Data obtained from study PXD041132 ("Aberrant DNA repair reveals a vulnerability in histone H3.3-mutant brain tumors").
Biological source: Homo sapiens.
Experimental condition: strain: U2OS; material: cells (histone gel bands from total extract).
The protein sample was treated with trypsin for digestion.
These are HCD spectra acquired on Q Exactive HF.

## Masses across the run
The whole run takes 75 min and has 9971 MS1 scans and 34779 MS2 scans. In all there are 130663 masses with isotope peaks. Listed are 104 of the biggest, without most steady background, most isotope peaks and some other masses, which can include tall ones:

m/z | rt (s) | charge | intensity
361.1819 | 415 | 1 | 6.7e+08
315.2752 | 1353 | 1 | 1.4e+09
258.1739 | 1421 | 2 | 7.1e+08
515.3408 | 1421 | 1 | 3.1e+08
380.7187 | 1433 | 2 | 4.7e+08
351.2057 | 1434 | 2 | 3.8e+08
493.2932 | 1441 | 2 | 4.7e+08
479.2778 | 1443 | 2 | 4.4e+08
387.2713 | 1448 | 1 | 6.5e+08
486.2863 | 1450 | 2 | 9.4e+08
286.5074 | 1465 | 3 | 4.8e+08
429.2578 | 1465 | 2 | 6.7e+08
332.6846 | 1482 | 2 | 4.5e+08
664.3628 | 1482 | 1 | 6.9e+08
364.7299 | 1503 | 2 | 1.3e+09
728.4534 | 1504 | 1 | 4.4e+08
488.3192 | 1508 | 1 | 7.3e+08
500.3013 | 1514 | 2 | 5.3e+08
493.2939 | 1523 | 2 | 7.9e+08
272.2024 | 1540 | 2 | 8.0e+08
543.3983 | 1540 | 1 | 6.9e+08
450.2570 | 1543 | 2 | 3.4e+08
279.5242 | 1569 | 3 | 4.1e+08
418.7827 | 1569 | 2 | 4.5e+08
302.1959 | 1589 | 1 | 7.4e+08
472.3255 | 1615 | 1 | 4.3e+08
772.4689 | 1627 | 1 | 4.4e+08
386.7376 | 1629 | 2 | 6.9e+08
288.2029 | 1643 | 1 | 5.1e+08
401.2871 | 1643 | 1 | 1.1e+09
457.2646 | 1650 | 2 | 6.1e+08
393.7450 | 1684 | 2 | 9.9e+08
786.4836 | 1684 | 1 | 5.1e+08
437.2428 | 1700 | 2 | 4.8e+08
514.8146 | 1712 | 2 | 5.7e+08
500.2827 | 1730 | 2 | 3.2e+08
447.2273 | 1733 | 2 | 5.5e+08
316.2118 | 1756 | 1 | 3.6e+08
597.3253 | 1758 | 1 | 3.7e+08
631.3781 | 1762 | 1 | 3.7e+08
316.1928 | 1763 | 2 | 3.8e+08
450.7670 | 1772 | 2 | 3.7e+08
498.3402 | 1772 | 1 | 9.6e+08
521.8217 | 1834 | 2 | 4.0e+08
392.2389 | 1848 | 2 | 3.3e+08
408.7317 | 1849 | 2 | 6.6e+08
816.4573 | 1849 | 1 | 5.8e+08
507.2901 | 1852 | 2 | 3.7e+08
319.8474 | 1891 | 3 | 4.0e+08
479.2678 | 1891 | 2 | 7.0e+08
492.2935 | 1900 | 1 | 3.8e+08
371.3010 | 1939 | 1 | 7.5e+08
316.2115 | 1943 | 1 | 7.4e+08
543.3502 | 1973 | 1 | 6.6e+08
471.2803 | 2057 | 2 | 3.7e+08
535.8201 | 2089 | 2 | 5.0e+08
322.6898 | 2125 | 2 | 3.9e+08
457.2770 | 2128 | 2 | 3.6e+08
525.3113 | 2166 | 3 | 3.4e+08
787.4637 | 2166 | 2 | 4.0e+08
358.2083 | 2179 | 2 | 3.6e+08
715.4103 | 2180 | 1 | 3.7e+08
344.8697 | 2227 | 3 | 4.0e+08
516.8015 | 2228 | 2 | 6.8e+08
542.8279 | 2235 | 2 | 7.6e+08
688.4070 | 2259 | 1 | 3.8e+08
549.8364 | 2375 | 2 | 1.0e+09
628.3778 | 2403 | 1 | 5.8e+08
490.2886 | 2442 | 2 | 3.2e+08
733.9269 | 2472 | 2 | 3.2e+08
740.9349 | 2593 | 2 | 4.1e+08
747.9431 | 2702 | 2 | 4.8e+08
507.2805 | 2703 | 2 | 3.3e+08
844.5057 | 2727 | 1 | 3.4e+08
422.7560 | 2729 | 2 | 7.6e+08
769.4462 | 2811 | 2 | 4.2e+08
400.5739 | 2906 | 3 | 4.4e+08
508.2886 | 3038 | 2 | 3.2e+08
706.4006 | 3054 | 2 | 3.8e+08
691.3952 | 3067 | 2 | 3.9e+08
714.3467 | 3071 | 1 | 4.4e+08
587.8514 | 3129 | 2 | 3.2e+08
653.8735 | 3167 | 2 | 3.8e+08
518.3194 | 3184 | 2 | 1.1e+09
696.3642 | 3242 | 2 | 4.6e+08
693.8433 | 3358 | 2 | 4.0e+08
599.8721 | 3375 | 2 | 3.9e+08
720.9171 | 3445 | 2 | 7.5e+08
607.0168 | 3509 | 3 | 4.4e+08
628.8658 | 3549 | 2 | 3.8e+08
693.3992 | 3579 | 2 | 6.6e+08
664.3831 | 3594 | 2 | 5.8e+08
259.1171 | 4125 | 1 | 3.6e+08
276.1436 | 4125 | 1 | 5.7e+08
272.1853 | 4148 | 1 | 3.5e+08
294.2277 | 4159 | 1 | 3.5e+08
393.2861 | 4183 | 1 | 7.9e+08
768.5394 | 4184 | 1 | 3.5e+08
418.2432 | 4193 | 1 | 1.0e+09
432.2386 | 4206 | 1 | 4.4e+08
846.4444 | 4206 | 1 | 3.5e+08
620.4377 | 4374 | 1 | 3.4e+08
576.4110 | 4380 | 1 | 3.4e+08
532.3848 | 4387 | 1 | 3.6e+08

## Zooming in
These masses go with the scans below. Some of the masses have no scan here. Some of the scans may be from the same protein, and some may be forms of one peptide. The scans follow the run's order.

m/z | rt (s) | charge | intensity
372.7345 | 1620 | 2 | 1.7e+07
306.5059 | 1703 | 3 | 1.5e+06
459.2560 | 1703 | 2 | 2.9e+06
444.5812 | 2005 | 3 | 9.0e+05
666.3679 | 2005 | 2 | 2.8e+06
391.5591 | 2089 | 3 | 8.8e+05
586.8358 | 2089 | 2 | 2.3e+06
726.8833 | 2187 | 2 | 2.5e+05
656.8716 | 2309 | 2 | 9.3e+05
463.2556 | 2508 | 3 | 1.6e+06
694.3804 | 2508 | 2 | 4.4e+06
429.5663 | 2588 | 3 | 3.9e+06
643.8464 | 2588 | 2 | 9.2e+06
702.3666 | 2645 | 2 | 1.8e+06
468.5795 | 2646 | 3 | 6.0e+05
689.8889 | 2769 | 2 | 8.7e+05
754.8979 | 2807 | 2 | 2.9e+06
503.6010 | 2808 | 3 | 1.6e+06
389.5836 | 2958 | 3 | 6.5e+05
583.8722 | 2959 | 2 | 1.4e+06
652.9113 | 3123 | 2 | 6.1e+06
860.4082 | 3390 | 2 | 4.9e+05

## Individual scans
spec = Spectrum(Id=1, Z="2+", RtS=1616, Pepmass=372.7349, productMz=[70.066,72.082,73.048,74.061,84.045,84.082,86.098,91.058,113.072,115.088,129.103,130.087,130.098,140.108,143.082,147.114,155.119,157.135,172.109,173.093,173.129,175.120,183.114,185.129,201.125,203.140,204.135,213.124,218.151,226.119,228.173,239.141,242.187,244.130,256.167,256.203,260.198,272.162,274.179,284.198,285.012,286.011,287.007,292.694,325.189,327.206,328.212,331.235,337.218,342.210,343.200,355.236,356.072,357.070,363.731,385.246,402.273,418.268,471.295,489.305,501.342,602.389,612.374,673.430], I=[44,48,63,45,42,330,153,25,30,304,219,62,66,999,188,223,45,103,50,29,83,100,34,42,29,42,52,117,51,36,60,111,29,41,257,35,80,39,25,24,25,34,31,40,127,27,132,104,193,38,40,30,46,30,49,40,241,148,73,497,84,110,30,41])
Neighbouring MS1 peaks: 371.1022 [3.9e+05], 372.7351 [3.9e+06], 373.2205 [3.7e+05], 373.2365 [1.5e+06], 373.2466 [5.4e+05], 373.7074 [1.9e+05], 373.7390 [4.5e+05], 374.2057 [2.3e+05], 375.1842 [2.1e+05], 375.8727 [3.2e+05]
Shortlist:
  AATVK[+56.0262]AK | moderate
Peak labels:
72.082 → imm. V
74.061 → imm. T
84.082 → imm. K-NH3
115.088 → a2
129.103 → y1-H2O
130.087 → y1-NH3
143.082 → b2
147.114 → y1
201.125 → y2-NH3
218.151 → y2
226.119 → b3-H2O
244.130 → b3
272.162 → int(ATV)
292.694 → y5-H2O++
325.189 → b4-H2O
328.212 → y6-H2O++
337.218 → y6++
343.200 → b4
355.236 → int(VK[+56.0262]A)
363.731 → precursor-H2O++
385.246 → y3-NH3
402.273 → y3
501.342 → y4
602.389 → y5
673.430 → y6

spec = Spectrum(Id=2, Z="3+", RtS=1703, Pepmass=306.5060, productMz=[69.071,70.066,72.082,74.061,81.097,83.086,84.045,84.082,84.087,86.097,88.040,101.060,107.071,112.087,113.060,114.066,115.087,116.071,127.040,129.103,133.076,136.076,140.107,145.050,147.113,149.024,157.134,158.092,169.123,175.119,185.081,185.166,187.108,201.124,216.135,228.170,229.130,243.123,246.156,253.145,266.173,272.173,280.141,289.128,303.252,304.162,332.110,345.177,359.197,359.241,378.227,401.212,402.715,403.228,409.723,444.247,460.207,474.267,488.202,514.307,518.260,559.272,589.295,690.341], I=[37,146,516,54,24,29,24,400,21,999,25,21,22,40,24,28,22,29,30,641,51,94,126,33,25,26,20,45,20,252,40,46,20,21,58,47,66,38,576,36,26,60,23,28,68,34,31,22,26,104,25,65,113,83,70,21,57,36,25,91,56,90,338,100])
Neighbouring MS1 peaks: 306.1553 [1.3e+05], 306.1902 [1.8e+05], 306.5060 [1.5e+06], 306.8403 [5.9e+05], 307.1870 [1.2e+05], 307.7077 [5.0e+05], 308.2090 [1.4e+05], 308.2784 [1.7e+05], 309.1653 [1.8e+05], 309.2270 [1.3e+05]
Shortlist:
  VKTDDIAR | very strong
Peak labels:
72.082 → imm. V
74.061 → imm. T
84.082 → imm. K-NH3
86.097 → imm. L/I
88.040 → imm. D
112.087 → imm. R-NH3
158.092 → y1-NH3
175.119 → y1
228.170 → b2
229.130 → y2-NH3
246.156 → y2
280.141 → b5++
332.110 → int(TDD)
345.177 → int(KTD)
359.241 → y3
401.212 → y7-NH3++
409.723 → y7++
444.247 → b4
460.207 → int(KTDD)
474.267 → y4
559.272 → b5
589.295 → y5
690.341 → y6

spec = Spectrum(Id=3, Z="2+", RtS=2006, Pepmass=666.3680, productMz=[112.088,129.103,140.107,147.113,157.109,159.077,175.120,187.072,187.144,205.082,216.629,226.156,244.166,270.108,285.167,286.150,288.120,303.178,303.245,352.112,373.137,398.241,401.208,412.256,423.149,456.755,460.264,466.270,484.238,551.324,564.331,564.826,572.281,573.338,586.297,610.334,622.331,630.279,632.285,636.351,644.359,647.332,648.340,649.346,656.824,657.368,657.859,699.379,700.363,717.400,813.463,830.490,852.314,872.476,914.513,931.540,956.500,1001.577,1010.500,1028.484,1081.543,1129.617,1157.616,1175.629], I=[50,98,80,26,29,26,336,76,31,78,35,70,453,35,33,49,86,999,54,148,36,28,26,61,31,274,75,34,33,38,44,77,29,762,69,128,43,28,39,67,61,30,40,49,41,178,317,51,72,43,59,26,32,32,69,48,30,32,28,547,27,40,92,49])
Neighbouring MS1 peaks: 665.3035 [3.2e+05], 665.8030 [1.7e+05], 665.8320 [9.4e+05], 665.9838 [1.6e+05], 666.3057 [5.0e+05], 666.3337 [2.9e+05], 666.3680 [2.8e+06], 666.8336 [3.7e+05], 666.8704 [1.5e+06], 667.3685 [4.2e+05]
Shortlist:
  ADTLTLKERER | very strong
Peak labels:
112.088 → imm. R-NH3
157.109 → y1-H2O
159.077 → a2
175.120 → y1
187.072 → b2
270.108 → b3-H2O
286.150 → y2-H2O
288.120 → b3
401.208 → b4
460.264 → y3
466.270 → y7++
484.238 → b5-H2O
564.331 → y9-H2O++
564.826 → y9-NH3++
572.281 → y4-NH3
573.338 → y9++
622.331 → y10-NH3++
657.368 → precursor-H2O++
657.859 → precursor-NH3++
717.400 → y5
813.463 → y6-NH3
830.490 → y6
872.476 → b8
914.513 → y7-NH3
931.540 → y7
1157.616 → b10

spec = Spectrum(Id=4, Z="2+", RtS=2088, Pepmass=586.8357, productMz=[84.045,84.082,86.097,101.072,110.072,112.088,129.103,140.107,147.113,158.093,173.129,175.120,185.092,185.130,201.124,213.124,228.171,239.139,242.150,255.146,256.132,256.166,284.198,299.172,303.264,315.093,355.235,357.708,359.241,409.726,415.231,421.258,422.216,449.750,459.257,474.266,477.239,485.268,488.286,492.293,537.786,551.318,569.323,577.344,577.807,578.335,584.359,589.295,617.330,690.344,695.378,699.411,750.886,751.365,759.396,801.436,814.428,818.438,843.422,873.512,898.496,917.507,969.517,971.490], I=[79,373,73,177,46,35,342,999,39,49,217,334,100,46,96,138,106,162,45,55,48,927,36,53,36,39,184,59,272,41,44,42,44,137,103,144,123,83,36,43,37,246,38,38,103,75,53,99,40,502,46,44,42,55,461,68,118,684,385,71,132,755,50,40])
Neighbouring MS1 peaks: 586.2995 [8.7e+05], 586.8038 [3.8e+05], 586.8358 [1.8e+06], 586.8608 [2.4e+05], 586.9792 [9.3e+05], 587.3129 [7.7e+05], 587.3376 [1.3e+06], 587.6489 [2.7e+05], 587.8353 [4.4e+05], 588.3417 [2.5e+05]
Relative to scan 2, this peptide measures about 255.16 Da heavier. Shared peaks include scan 2's y1, y3, y4, y5, y6 and y7++. Moved by the same mass: scan 2's b4 to 699.411 (b6 here), b5 to 814.428 (b7 here).
Shortlist:
  AK[+56.0262]VKTDDIAR | strong
Peak labels:
84.082 → imm. K-NH3
86.097 → imm. L/I
112.088 → imm. R-NH3
158.093 → y1-NH3
175.120 → y1
185.130 → int(IA)
228.171 → a2
239.139 → b2-NH3
256.166 → b2
284.198 → int(K[+56.0262]V)
355.235 → b3
359.241 → y3
409.726 → y7++
459.257 → y8++
474.266 → y4
551.318 → y9++
589.295 → y5
690.344 → y6
699.411 → b6
814.428 → b7
818.438 → y7
917.507 → y8

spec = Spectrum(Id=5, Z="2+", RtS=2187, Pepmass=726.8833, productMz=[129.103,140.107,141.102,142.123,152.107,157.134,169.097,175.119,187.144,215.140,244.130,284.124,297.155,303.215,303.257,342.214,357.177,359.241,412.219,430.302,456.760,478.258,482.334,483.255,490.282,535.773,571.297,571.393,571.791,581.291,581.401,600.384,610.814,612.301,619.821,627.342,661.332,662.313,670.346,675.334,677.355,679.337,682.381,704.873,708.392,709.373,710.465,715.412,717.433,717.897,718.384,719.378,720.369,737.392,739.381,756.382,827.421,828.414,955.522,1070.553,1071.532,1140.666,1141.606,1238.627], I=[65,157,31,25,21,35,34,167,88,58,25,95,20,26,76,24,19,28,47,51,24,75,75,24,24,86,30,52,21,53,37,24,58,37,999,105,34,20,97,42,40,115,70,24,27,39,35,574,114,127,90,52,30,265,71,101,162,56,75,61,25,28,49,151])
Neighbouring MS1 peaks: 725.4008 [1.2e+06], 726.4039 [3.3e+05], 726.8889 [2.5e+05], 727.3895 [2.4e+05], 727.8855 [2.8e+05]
Shortlist:
  LTPADKAEHMK[+56.0262]R | strong
Peak labels:
141.102 → int(PA-CO)
169.097 → int(PA)
175.119 → y1
187.144 → a2
215.140 → b2
244.130 → int(DK)
284.124 → int(PAD)
342.214 → y2-NH3
359.241 → y2
412.219 → int(PADK)
478.258 → y7++
483.255 → int(PADKA)
490.282 → y3
535.773 → y8++
571.297 → y9++
610.814 → y10-H2O++
612.301 → int(PADKAE)
619.821 → y10++
627.342 → y4
661.332 → y11-H2O++
670.346 → y11++
718.384 → precursor-NH3++
756.382 → y5
827.421 → y6
955.522 → y7
1070.553 → y8
1238.627 → y10

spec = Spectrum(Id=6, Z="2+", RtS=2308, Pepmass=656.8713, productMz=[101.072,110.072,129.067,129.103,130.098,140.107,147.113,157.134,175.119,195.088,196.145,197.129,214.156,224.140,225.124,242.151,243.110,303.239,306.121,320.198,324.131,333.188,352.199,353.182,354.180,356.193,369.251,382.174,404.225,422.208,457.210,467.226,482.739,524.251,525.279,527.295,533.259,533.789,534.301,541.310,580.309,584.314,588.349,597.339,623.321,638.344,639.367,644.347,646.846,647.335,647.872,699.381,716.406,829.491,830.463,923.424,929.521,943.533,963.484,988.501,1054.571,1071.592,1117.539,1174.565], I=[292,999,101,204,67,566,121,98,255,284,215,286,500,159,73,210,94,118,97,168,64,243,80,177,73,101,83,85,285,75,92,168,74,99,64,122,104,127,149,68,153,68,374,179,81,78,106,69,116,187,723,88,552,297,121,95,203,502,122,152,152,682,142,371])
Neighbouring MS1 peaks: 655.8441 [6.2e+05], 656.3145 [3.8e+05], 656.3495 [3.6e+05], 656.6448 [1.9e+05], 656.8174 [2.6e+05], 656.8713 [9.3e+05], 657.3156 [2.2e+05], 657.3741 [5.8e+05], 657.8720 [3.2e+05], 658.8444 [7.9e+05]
Shortlist:
  QIQNLQK[+56.0262]AGTR | strong
Peak labels:
101.072 → a1
129.067 → int(AG)
175.119 → y1
214.156 → a2
224.140 → b2-H2O
225.124 → b2-NH3
242.151 → b2
243.110 → int(QN)
333.188 → y3
352.199 → b3-H2O
353.182 → b3-NH3
356.193 → int(IQN)
404.225 → y4
467.226 → b4-NH3
527.295 → y9-H2O++
580.309 → b5-NH3
588.349 → y5
597.339 → b5
647.872 → precursor-H2O++
699.381 → y6-NH3
716.406 → y6
829.491 → y7
943.533 → y8
1054.571 → y9-NH3
1071.592 → y9

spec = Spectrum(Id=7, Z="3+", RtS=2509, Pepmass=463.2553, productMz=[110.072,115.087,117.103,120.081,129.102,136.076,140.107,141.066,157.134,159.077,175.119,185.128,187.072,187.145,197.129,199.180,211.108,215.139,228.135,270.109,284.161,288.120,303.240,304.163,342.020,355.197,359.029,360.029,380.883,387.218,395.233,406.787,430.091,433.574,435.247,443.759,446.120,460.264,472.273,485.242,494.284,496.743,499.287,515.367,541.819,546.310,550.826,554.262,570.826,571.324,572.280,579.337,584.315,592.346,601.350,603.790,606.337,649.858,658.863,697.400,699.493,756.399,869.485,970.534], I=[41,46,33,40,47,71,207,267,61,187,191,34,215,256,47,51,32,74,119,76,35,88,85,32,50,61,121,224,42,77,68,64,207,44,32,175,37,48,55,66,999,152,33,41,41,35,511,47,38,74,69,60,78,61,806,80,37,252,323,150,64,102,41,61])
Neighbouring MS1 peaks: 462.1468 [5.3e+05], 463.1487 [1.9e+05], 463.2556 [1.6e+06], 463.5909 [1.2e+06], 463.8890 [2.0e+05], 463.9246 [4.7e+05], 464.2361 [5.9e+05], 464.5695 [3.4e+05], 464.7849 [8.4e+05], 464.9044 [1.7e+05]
Against scan 3, the neutral mass is about 56.02 Da heavier. Shared peaks include that scan's b2, b3, y1 and y3. Shifted by that mass, divided by the ion's charge: scan 3's y7++ to 494.284, y9++ to 601.350.
Shortlist:
  ADTLTLK[+56.0262]ERER | strong
Peak labels:
159.077 → a2
175.119 → y1
187.072 → b2
187.145 → int(TL-CO)
197.129 → int(TL-H2O)
215.139 → int(TL)
270.109 → b3-H2O
288.120 → b3
304.163 → y2
387.218 → y5++
435.247 → y6-NH3++
443.759 → y6++
460.264 → y3
494.284 → y7++
541.819 → y8-H2O++
550.826 → y8++
572.280 → y4-NH3
592.346 → y9-H2O++
601.350 → y9++
649.858 → y10-H2O++
658.863 → y10++
756.399 → y5-NH3
869.485 → y6-NH3
970.534 → y7-NH3

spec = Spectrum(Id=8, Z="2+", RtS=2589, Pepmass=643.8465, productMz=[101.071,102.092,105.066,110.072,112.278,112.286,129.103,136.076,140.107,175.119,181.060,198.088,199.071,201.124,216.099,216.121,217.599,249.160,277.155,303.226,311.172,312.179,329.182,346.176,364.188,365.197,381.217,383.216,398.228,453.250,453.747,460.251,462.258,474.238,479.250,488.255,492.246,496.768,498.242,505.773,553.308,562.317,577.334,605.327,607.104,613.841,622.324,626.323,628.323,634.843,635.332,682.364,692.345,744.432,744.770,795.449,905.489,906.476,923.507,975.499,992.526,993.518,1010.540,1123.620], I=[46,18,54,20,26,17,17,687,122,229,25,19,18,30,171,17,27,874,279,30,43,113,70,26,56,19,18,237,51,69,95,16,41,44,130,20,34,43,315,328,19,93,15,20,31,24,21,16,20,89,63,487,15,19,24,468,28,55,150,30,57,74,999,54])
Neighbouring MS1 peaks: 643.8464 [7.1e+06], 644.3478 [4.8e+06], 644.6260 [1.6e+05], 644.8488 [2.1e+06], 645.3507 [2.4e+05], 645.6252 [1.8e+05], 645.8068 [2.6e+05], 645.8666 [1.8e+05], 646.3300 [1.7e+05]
Shortlist:
  YLSQLK[+56.0262]DAHR | strong
Peak labels:
101.071 → imm. Q
110.072 → imm. H
136.076 → imm. Y
175.119 → y1
198.088 → int(SQ-H2O)
201.124 → int(LS)
216.099 → int(SQ)
249.160 → a2
277.155 → b2
311.172 → int(LSQ-H2O)
312.179 → y2
329.182 → int(LSQ)
346.176 → b3-H2O
364.188 → b3
383.216 → y3
398.228 → y6++
453.250 → y7-H2O++
453.747 → y7-NH3++
462.258 → y7++
474.238 → b4-H2O
492.246 → b4
496.768 → y8-H2O++
498.242 → y4
505.773 → y8++
553.308 → y9-H2O++
562.317 → y9++
577.334 → a5
605.327 → b5
634.843 → precursor-H2O++
635.332 → precursor-NH3++
682.364 → y5
795.449 → y6
905.489 → y7-H2O
906.476 → y7-NH3
923.507 → y7
992.526 → y8-H2O
993.518 → y8-NH3
1010.540 → y8
1123.620 → y9

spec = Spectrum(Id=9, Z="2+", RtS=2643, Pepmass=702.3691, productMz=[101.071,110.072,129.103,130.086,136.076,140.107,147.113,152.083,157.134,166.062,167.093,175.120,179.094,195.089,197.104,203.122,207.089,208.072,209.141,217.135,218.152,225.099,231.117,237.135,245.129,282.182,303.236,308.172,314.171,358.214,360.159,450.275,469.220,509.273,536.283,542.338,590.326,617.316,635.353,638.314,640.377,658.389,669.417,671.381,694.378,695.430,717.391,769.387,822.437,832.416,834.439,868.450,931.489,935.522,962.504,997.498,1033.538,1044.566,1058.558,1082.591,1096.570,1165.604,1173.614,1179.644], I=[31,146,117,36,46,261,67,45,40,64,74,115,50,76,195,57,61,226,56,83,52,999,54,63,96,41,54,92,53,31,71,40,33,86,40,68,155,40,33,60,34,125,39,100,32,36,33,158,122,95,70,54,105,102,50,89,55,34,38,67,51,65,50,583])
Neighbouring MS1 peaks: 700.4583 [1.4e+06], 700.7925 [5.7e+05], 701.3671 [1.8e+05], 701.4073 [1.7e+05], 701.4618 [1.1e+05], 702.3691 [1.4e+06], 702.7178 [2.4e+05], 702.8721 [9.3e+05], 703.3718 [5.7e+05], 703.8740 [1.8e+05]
Shortlist:
  SHPFIK[+56.0262]EYQAK | strong
Peak labels:
101.071 → imm. Q
110.072 → imm. H
129.103 → y1-H2O
130.086 → y1-NH3
136.076 → imm. Y
147.113 → y1
197.104 → a2
207.089 → b2-H2O
217.135 → int(PF-CO)
218.152 → y2
225.099 → b2
245.129 → int(PF)
314.171 → int(K[+56.0262]E)
358.214 → int(PFI)
469.220 → b4
509.273 → y4
542.338 → int(PFIK[+56.0262])
590.326 → y9++
638.314 → y5
671.381 → int(PFIK[+56.0262]E)
822.437 → y6
834.439 → int(PFIK[+56.0262]EY)
935.522 → y7
1082.591 → y8
1179.644 → y9

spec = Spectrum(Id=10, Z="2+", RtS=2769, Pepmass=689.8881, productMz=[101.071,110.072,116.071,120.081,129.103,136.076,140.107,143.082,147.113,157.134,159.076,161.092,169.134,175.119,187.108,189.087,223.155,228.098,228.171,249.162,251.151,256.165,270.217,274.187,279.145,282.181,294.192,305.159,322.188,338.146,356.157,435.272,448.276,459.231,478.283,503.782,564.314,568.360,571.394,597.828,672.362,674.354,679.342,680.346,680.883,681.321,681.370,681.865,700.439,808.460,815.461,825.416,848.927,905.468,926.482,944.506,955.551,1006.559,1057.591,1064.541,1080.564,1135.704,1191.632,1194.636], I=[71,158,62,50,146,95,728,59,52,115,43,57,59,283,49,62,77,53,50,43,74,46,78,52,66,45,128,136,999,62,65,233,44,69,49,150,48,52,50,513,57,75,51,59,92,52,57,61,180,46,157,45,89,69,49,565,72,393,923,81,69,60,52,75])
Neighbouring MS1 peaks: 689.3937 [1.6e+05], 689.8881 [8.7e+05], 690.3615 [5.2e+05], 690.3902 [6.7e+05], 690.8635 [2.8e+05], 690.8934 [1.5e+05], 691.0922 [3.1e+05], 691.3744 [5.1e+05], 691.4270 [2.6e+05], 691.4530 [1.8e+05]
Shortlist:
  K[+56.0262]HIEDEK[+56.0262]LVR | strong
  [+56.0262]-KHIEDEK[+56.0262]LVR | very weak
The site of the modification is ambiguous.
Peak labels (best match):
110.072 → imm. H
157.134 → a1
175.119 → y1
223.155 → int(HI-CO)
251.151 → int(HI)
274.187 → y2
294.192 → a2
305.159 → b2-NH3
322.188 → b2
435.272 → b3
564.314 → b4
571.394 → y4
597.828 → y9++
679.342 → b5
680.883 → precursor-H2O++
681.370 → precursor-NH3++
700.439 → y5
815.461 → y6
944.506 → y7
1057.591 → y8

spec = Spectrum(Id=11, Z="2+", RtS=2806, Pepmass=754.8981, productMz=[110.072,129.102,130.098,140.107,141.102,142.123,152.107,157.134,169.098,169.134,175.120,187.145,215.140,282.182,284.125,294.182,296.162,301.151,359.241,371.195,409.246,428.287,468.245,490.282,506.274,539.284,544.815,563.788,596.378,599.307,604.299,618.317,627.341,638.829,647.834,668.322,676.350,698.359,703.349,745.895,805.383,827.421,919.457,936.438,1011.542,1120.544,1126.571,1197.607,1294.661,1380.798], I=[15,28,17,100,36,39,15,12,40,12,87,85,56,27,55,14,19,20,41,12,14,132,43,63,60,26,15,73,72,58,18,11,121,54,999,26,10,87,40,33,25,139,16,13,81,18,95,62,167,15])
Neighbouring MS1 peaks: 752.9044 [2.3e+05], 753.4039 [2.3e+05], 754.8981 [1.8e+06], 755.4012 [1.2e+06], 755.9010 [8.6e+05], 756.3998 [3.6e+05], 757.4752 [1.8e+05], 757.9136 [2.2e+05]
Compared with scan 5, the neutral mass is about 56.03 Da heavier. The peaks in common include scan 5's b2, y1, y2, y3, y4 and y6. Shifted by that mass, divided by the ion's charge: scan 5's y7 to 1011.542, y7++ to 506.274, y8 to 1126.571, y8++ to 563.788, y9++ to 599.307.
Shortlist:
  LTPADK[+56.0262]AEHMK[+56.0262]R | strong
Peak labels:
110.072 → imm. H
141.102 → int(PA-CO)
169.098 → int(PA)
175.120 → y1
187.145 → a2
215.140 → b2
284.125 → int(PAD)
294.182 → b3-H2O
359.241 → y2
371.195 → int(ADK[+56.0262])
468.245 → int(PADK[+56.0262])
490.282 → y3
506.274 → y7++
539.284 → int(PADK[+56.0262]A)
563.788 → y8++
599.307 → y9++
627.341 → y4
638.829 → y10-H2O++
647.834 → y10++
668.322 → int(PADK[+56.0262]AE)
698.359 → y11++
745.895 → precursor-H2O++
827.421 → y6
1011.542 → y7
1126.571 → y8
1197.607 → y9
1294.661 → y10

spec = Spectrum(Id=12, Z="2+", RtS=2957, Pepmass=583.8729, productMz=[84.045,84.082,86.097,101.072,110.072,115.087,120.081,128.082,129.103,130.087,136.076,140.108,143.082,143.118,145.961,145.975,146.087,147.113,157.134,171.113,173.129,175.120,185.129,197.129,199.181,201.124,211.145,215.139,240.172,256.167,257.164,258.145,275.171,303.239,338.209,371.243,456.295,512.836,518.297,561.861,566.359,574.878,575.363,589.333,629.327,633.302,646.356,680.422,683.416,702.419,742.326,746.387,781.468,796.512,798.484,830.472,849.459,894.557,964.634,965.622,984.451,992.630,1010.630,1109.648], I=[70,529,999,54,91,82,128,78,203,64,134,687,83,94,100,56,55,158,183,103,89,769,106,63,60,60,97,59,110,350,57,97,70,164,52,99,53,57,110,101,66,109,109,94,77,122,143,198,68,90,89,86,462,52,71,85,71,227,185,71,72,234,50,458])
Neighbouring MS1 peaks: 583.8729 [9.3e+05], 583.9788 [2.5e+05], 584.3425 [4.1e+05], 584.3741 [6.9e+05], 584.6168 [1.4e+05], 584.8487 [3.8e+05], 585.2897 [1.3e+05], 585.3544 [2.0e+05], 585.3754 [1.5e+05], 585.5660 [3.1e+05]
Shortlist:
  AALLTGRLPVR | very strong
Peak labels:
86.097 → imm. L/I
115.087 → a2
143.082 → b2
157.134 → int(AL-CO)
175.120 → y1
185.129 → int(AL)
197.129 → int(PV)
211.145 → int(LP)
215.139 → int(LT)
256.167 → b3
257.164 → y2-NH3
371.243 → y3
456.295 → y8++
512.836 → y9++
575.363 → precursor-NH3++
680.422 → y6-NH3
683.416 → b7
781.468 → y7-NH3
796.512 → b8
894.557 → y8-NH3
964.634 → a10
992.630 → b10

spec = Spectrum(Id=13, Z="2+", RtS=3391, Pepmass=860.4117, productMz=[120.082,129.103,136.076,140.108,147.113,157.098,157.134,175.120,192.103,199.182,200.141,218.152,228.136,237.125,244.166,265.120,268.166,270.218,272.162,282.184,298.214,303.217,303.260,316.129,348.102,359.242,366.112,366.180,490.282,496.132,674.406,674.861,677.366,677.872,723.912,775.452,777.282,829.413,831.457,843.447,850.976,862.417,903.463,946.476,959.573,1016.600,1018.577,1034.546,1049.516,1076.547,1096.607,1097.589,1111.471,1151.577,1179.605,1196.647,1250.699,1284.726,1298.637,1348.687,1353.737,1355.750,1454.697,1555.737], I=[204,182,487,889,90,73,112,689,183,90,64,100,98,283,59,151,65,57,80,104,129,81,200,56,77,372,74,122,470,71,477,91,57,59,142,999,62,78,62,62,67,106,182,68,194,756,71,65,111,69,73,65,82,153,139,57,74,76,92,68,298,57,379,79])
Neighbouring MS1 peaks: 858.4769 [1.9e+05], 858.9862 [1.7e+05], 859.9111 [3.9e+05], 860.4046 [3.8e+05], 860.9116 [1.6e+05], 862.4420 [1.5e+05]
Shortlist: no confident match

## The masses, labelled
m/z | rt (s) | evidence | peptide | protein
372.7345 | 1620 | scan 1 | AATVK[+56.0262]AK (uncertain) | PRKAR1A (or a close relative), if the peptide is right
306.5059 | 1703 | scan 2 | VKTDDIAR | FAM98B
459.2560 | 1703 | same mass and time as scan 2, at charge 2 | VKTDDIAR | FAM98B
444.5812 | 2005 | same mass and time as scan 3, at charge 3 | ADTLTLKERER | SEPTIN2
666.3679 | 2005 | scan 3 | ADTLTLKERER | SEPTIN2
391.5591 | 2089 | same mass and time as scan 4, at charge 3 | AK[+56.0262]VKTDDIAR | FAM98B
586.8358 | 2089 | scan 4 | AK[+56.0262]VKTDDIAR | FAM98B
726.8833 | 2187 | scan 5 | LTPADKAEHMK[+56.0262]R | AUP1
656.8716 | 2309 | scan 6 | QIQNLQK[+56.0262]AGTR | PRKAR1A
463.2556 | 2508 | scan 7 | ADTLTLK[+56.0262]ERER | SEPTIN2
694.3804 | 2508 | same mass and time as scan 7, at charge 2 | ADTLTLK[+56.0262]ERER | SEPTIN2
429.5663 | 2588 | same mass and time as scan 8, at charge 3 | YLSQLK[+56.0262]DAHR | COPE
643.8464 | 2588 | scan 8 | YLSQLK[+56.0262]DAHR | COPE
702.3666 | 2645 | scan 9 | SHPFIK[+56.0262]EYQAK | COPE
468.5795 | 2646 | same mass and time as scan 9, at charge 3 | SHPFIK[+56.0262]EYQAK | COPE
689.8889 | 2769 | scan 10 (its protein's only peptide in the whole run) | K[+56.0262]HIEDEK[+56.0262]LVR (site uncertain) | BCKDK (rests on one peptide)
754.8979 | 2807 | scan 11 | LTPADK[+56.0262]AEHMK[+56.0262]R | AUP1
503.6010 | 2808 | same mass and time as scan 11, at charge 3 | LTPADK[+56.0262]AEHMK[+56.0262]R | AUP1
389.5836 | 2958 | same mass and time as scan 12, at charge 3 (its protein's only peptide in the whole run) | AALLTGRLPVR | ARSA (rests on one peptide)
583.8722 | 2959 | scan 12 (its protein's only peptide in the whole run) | AALLTGRLPVR | ARSA (rests on one peptide)
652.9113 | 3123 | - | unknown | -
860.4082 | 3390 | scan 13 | unknown | -

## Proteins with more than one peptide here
- Scans 2 and 4: 2 peptides of Protein FAM98B (FAM98B, Q52LJ0). These scans cover residues 242-251 of its 433 residues.
- Scans 8 and 9: 2 peptides of Coatomer subunit epsilon (COPE, O14579). These scans cover residues 273-293 of its 308 residues.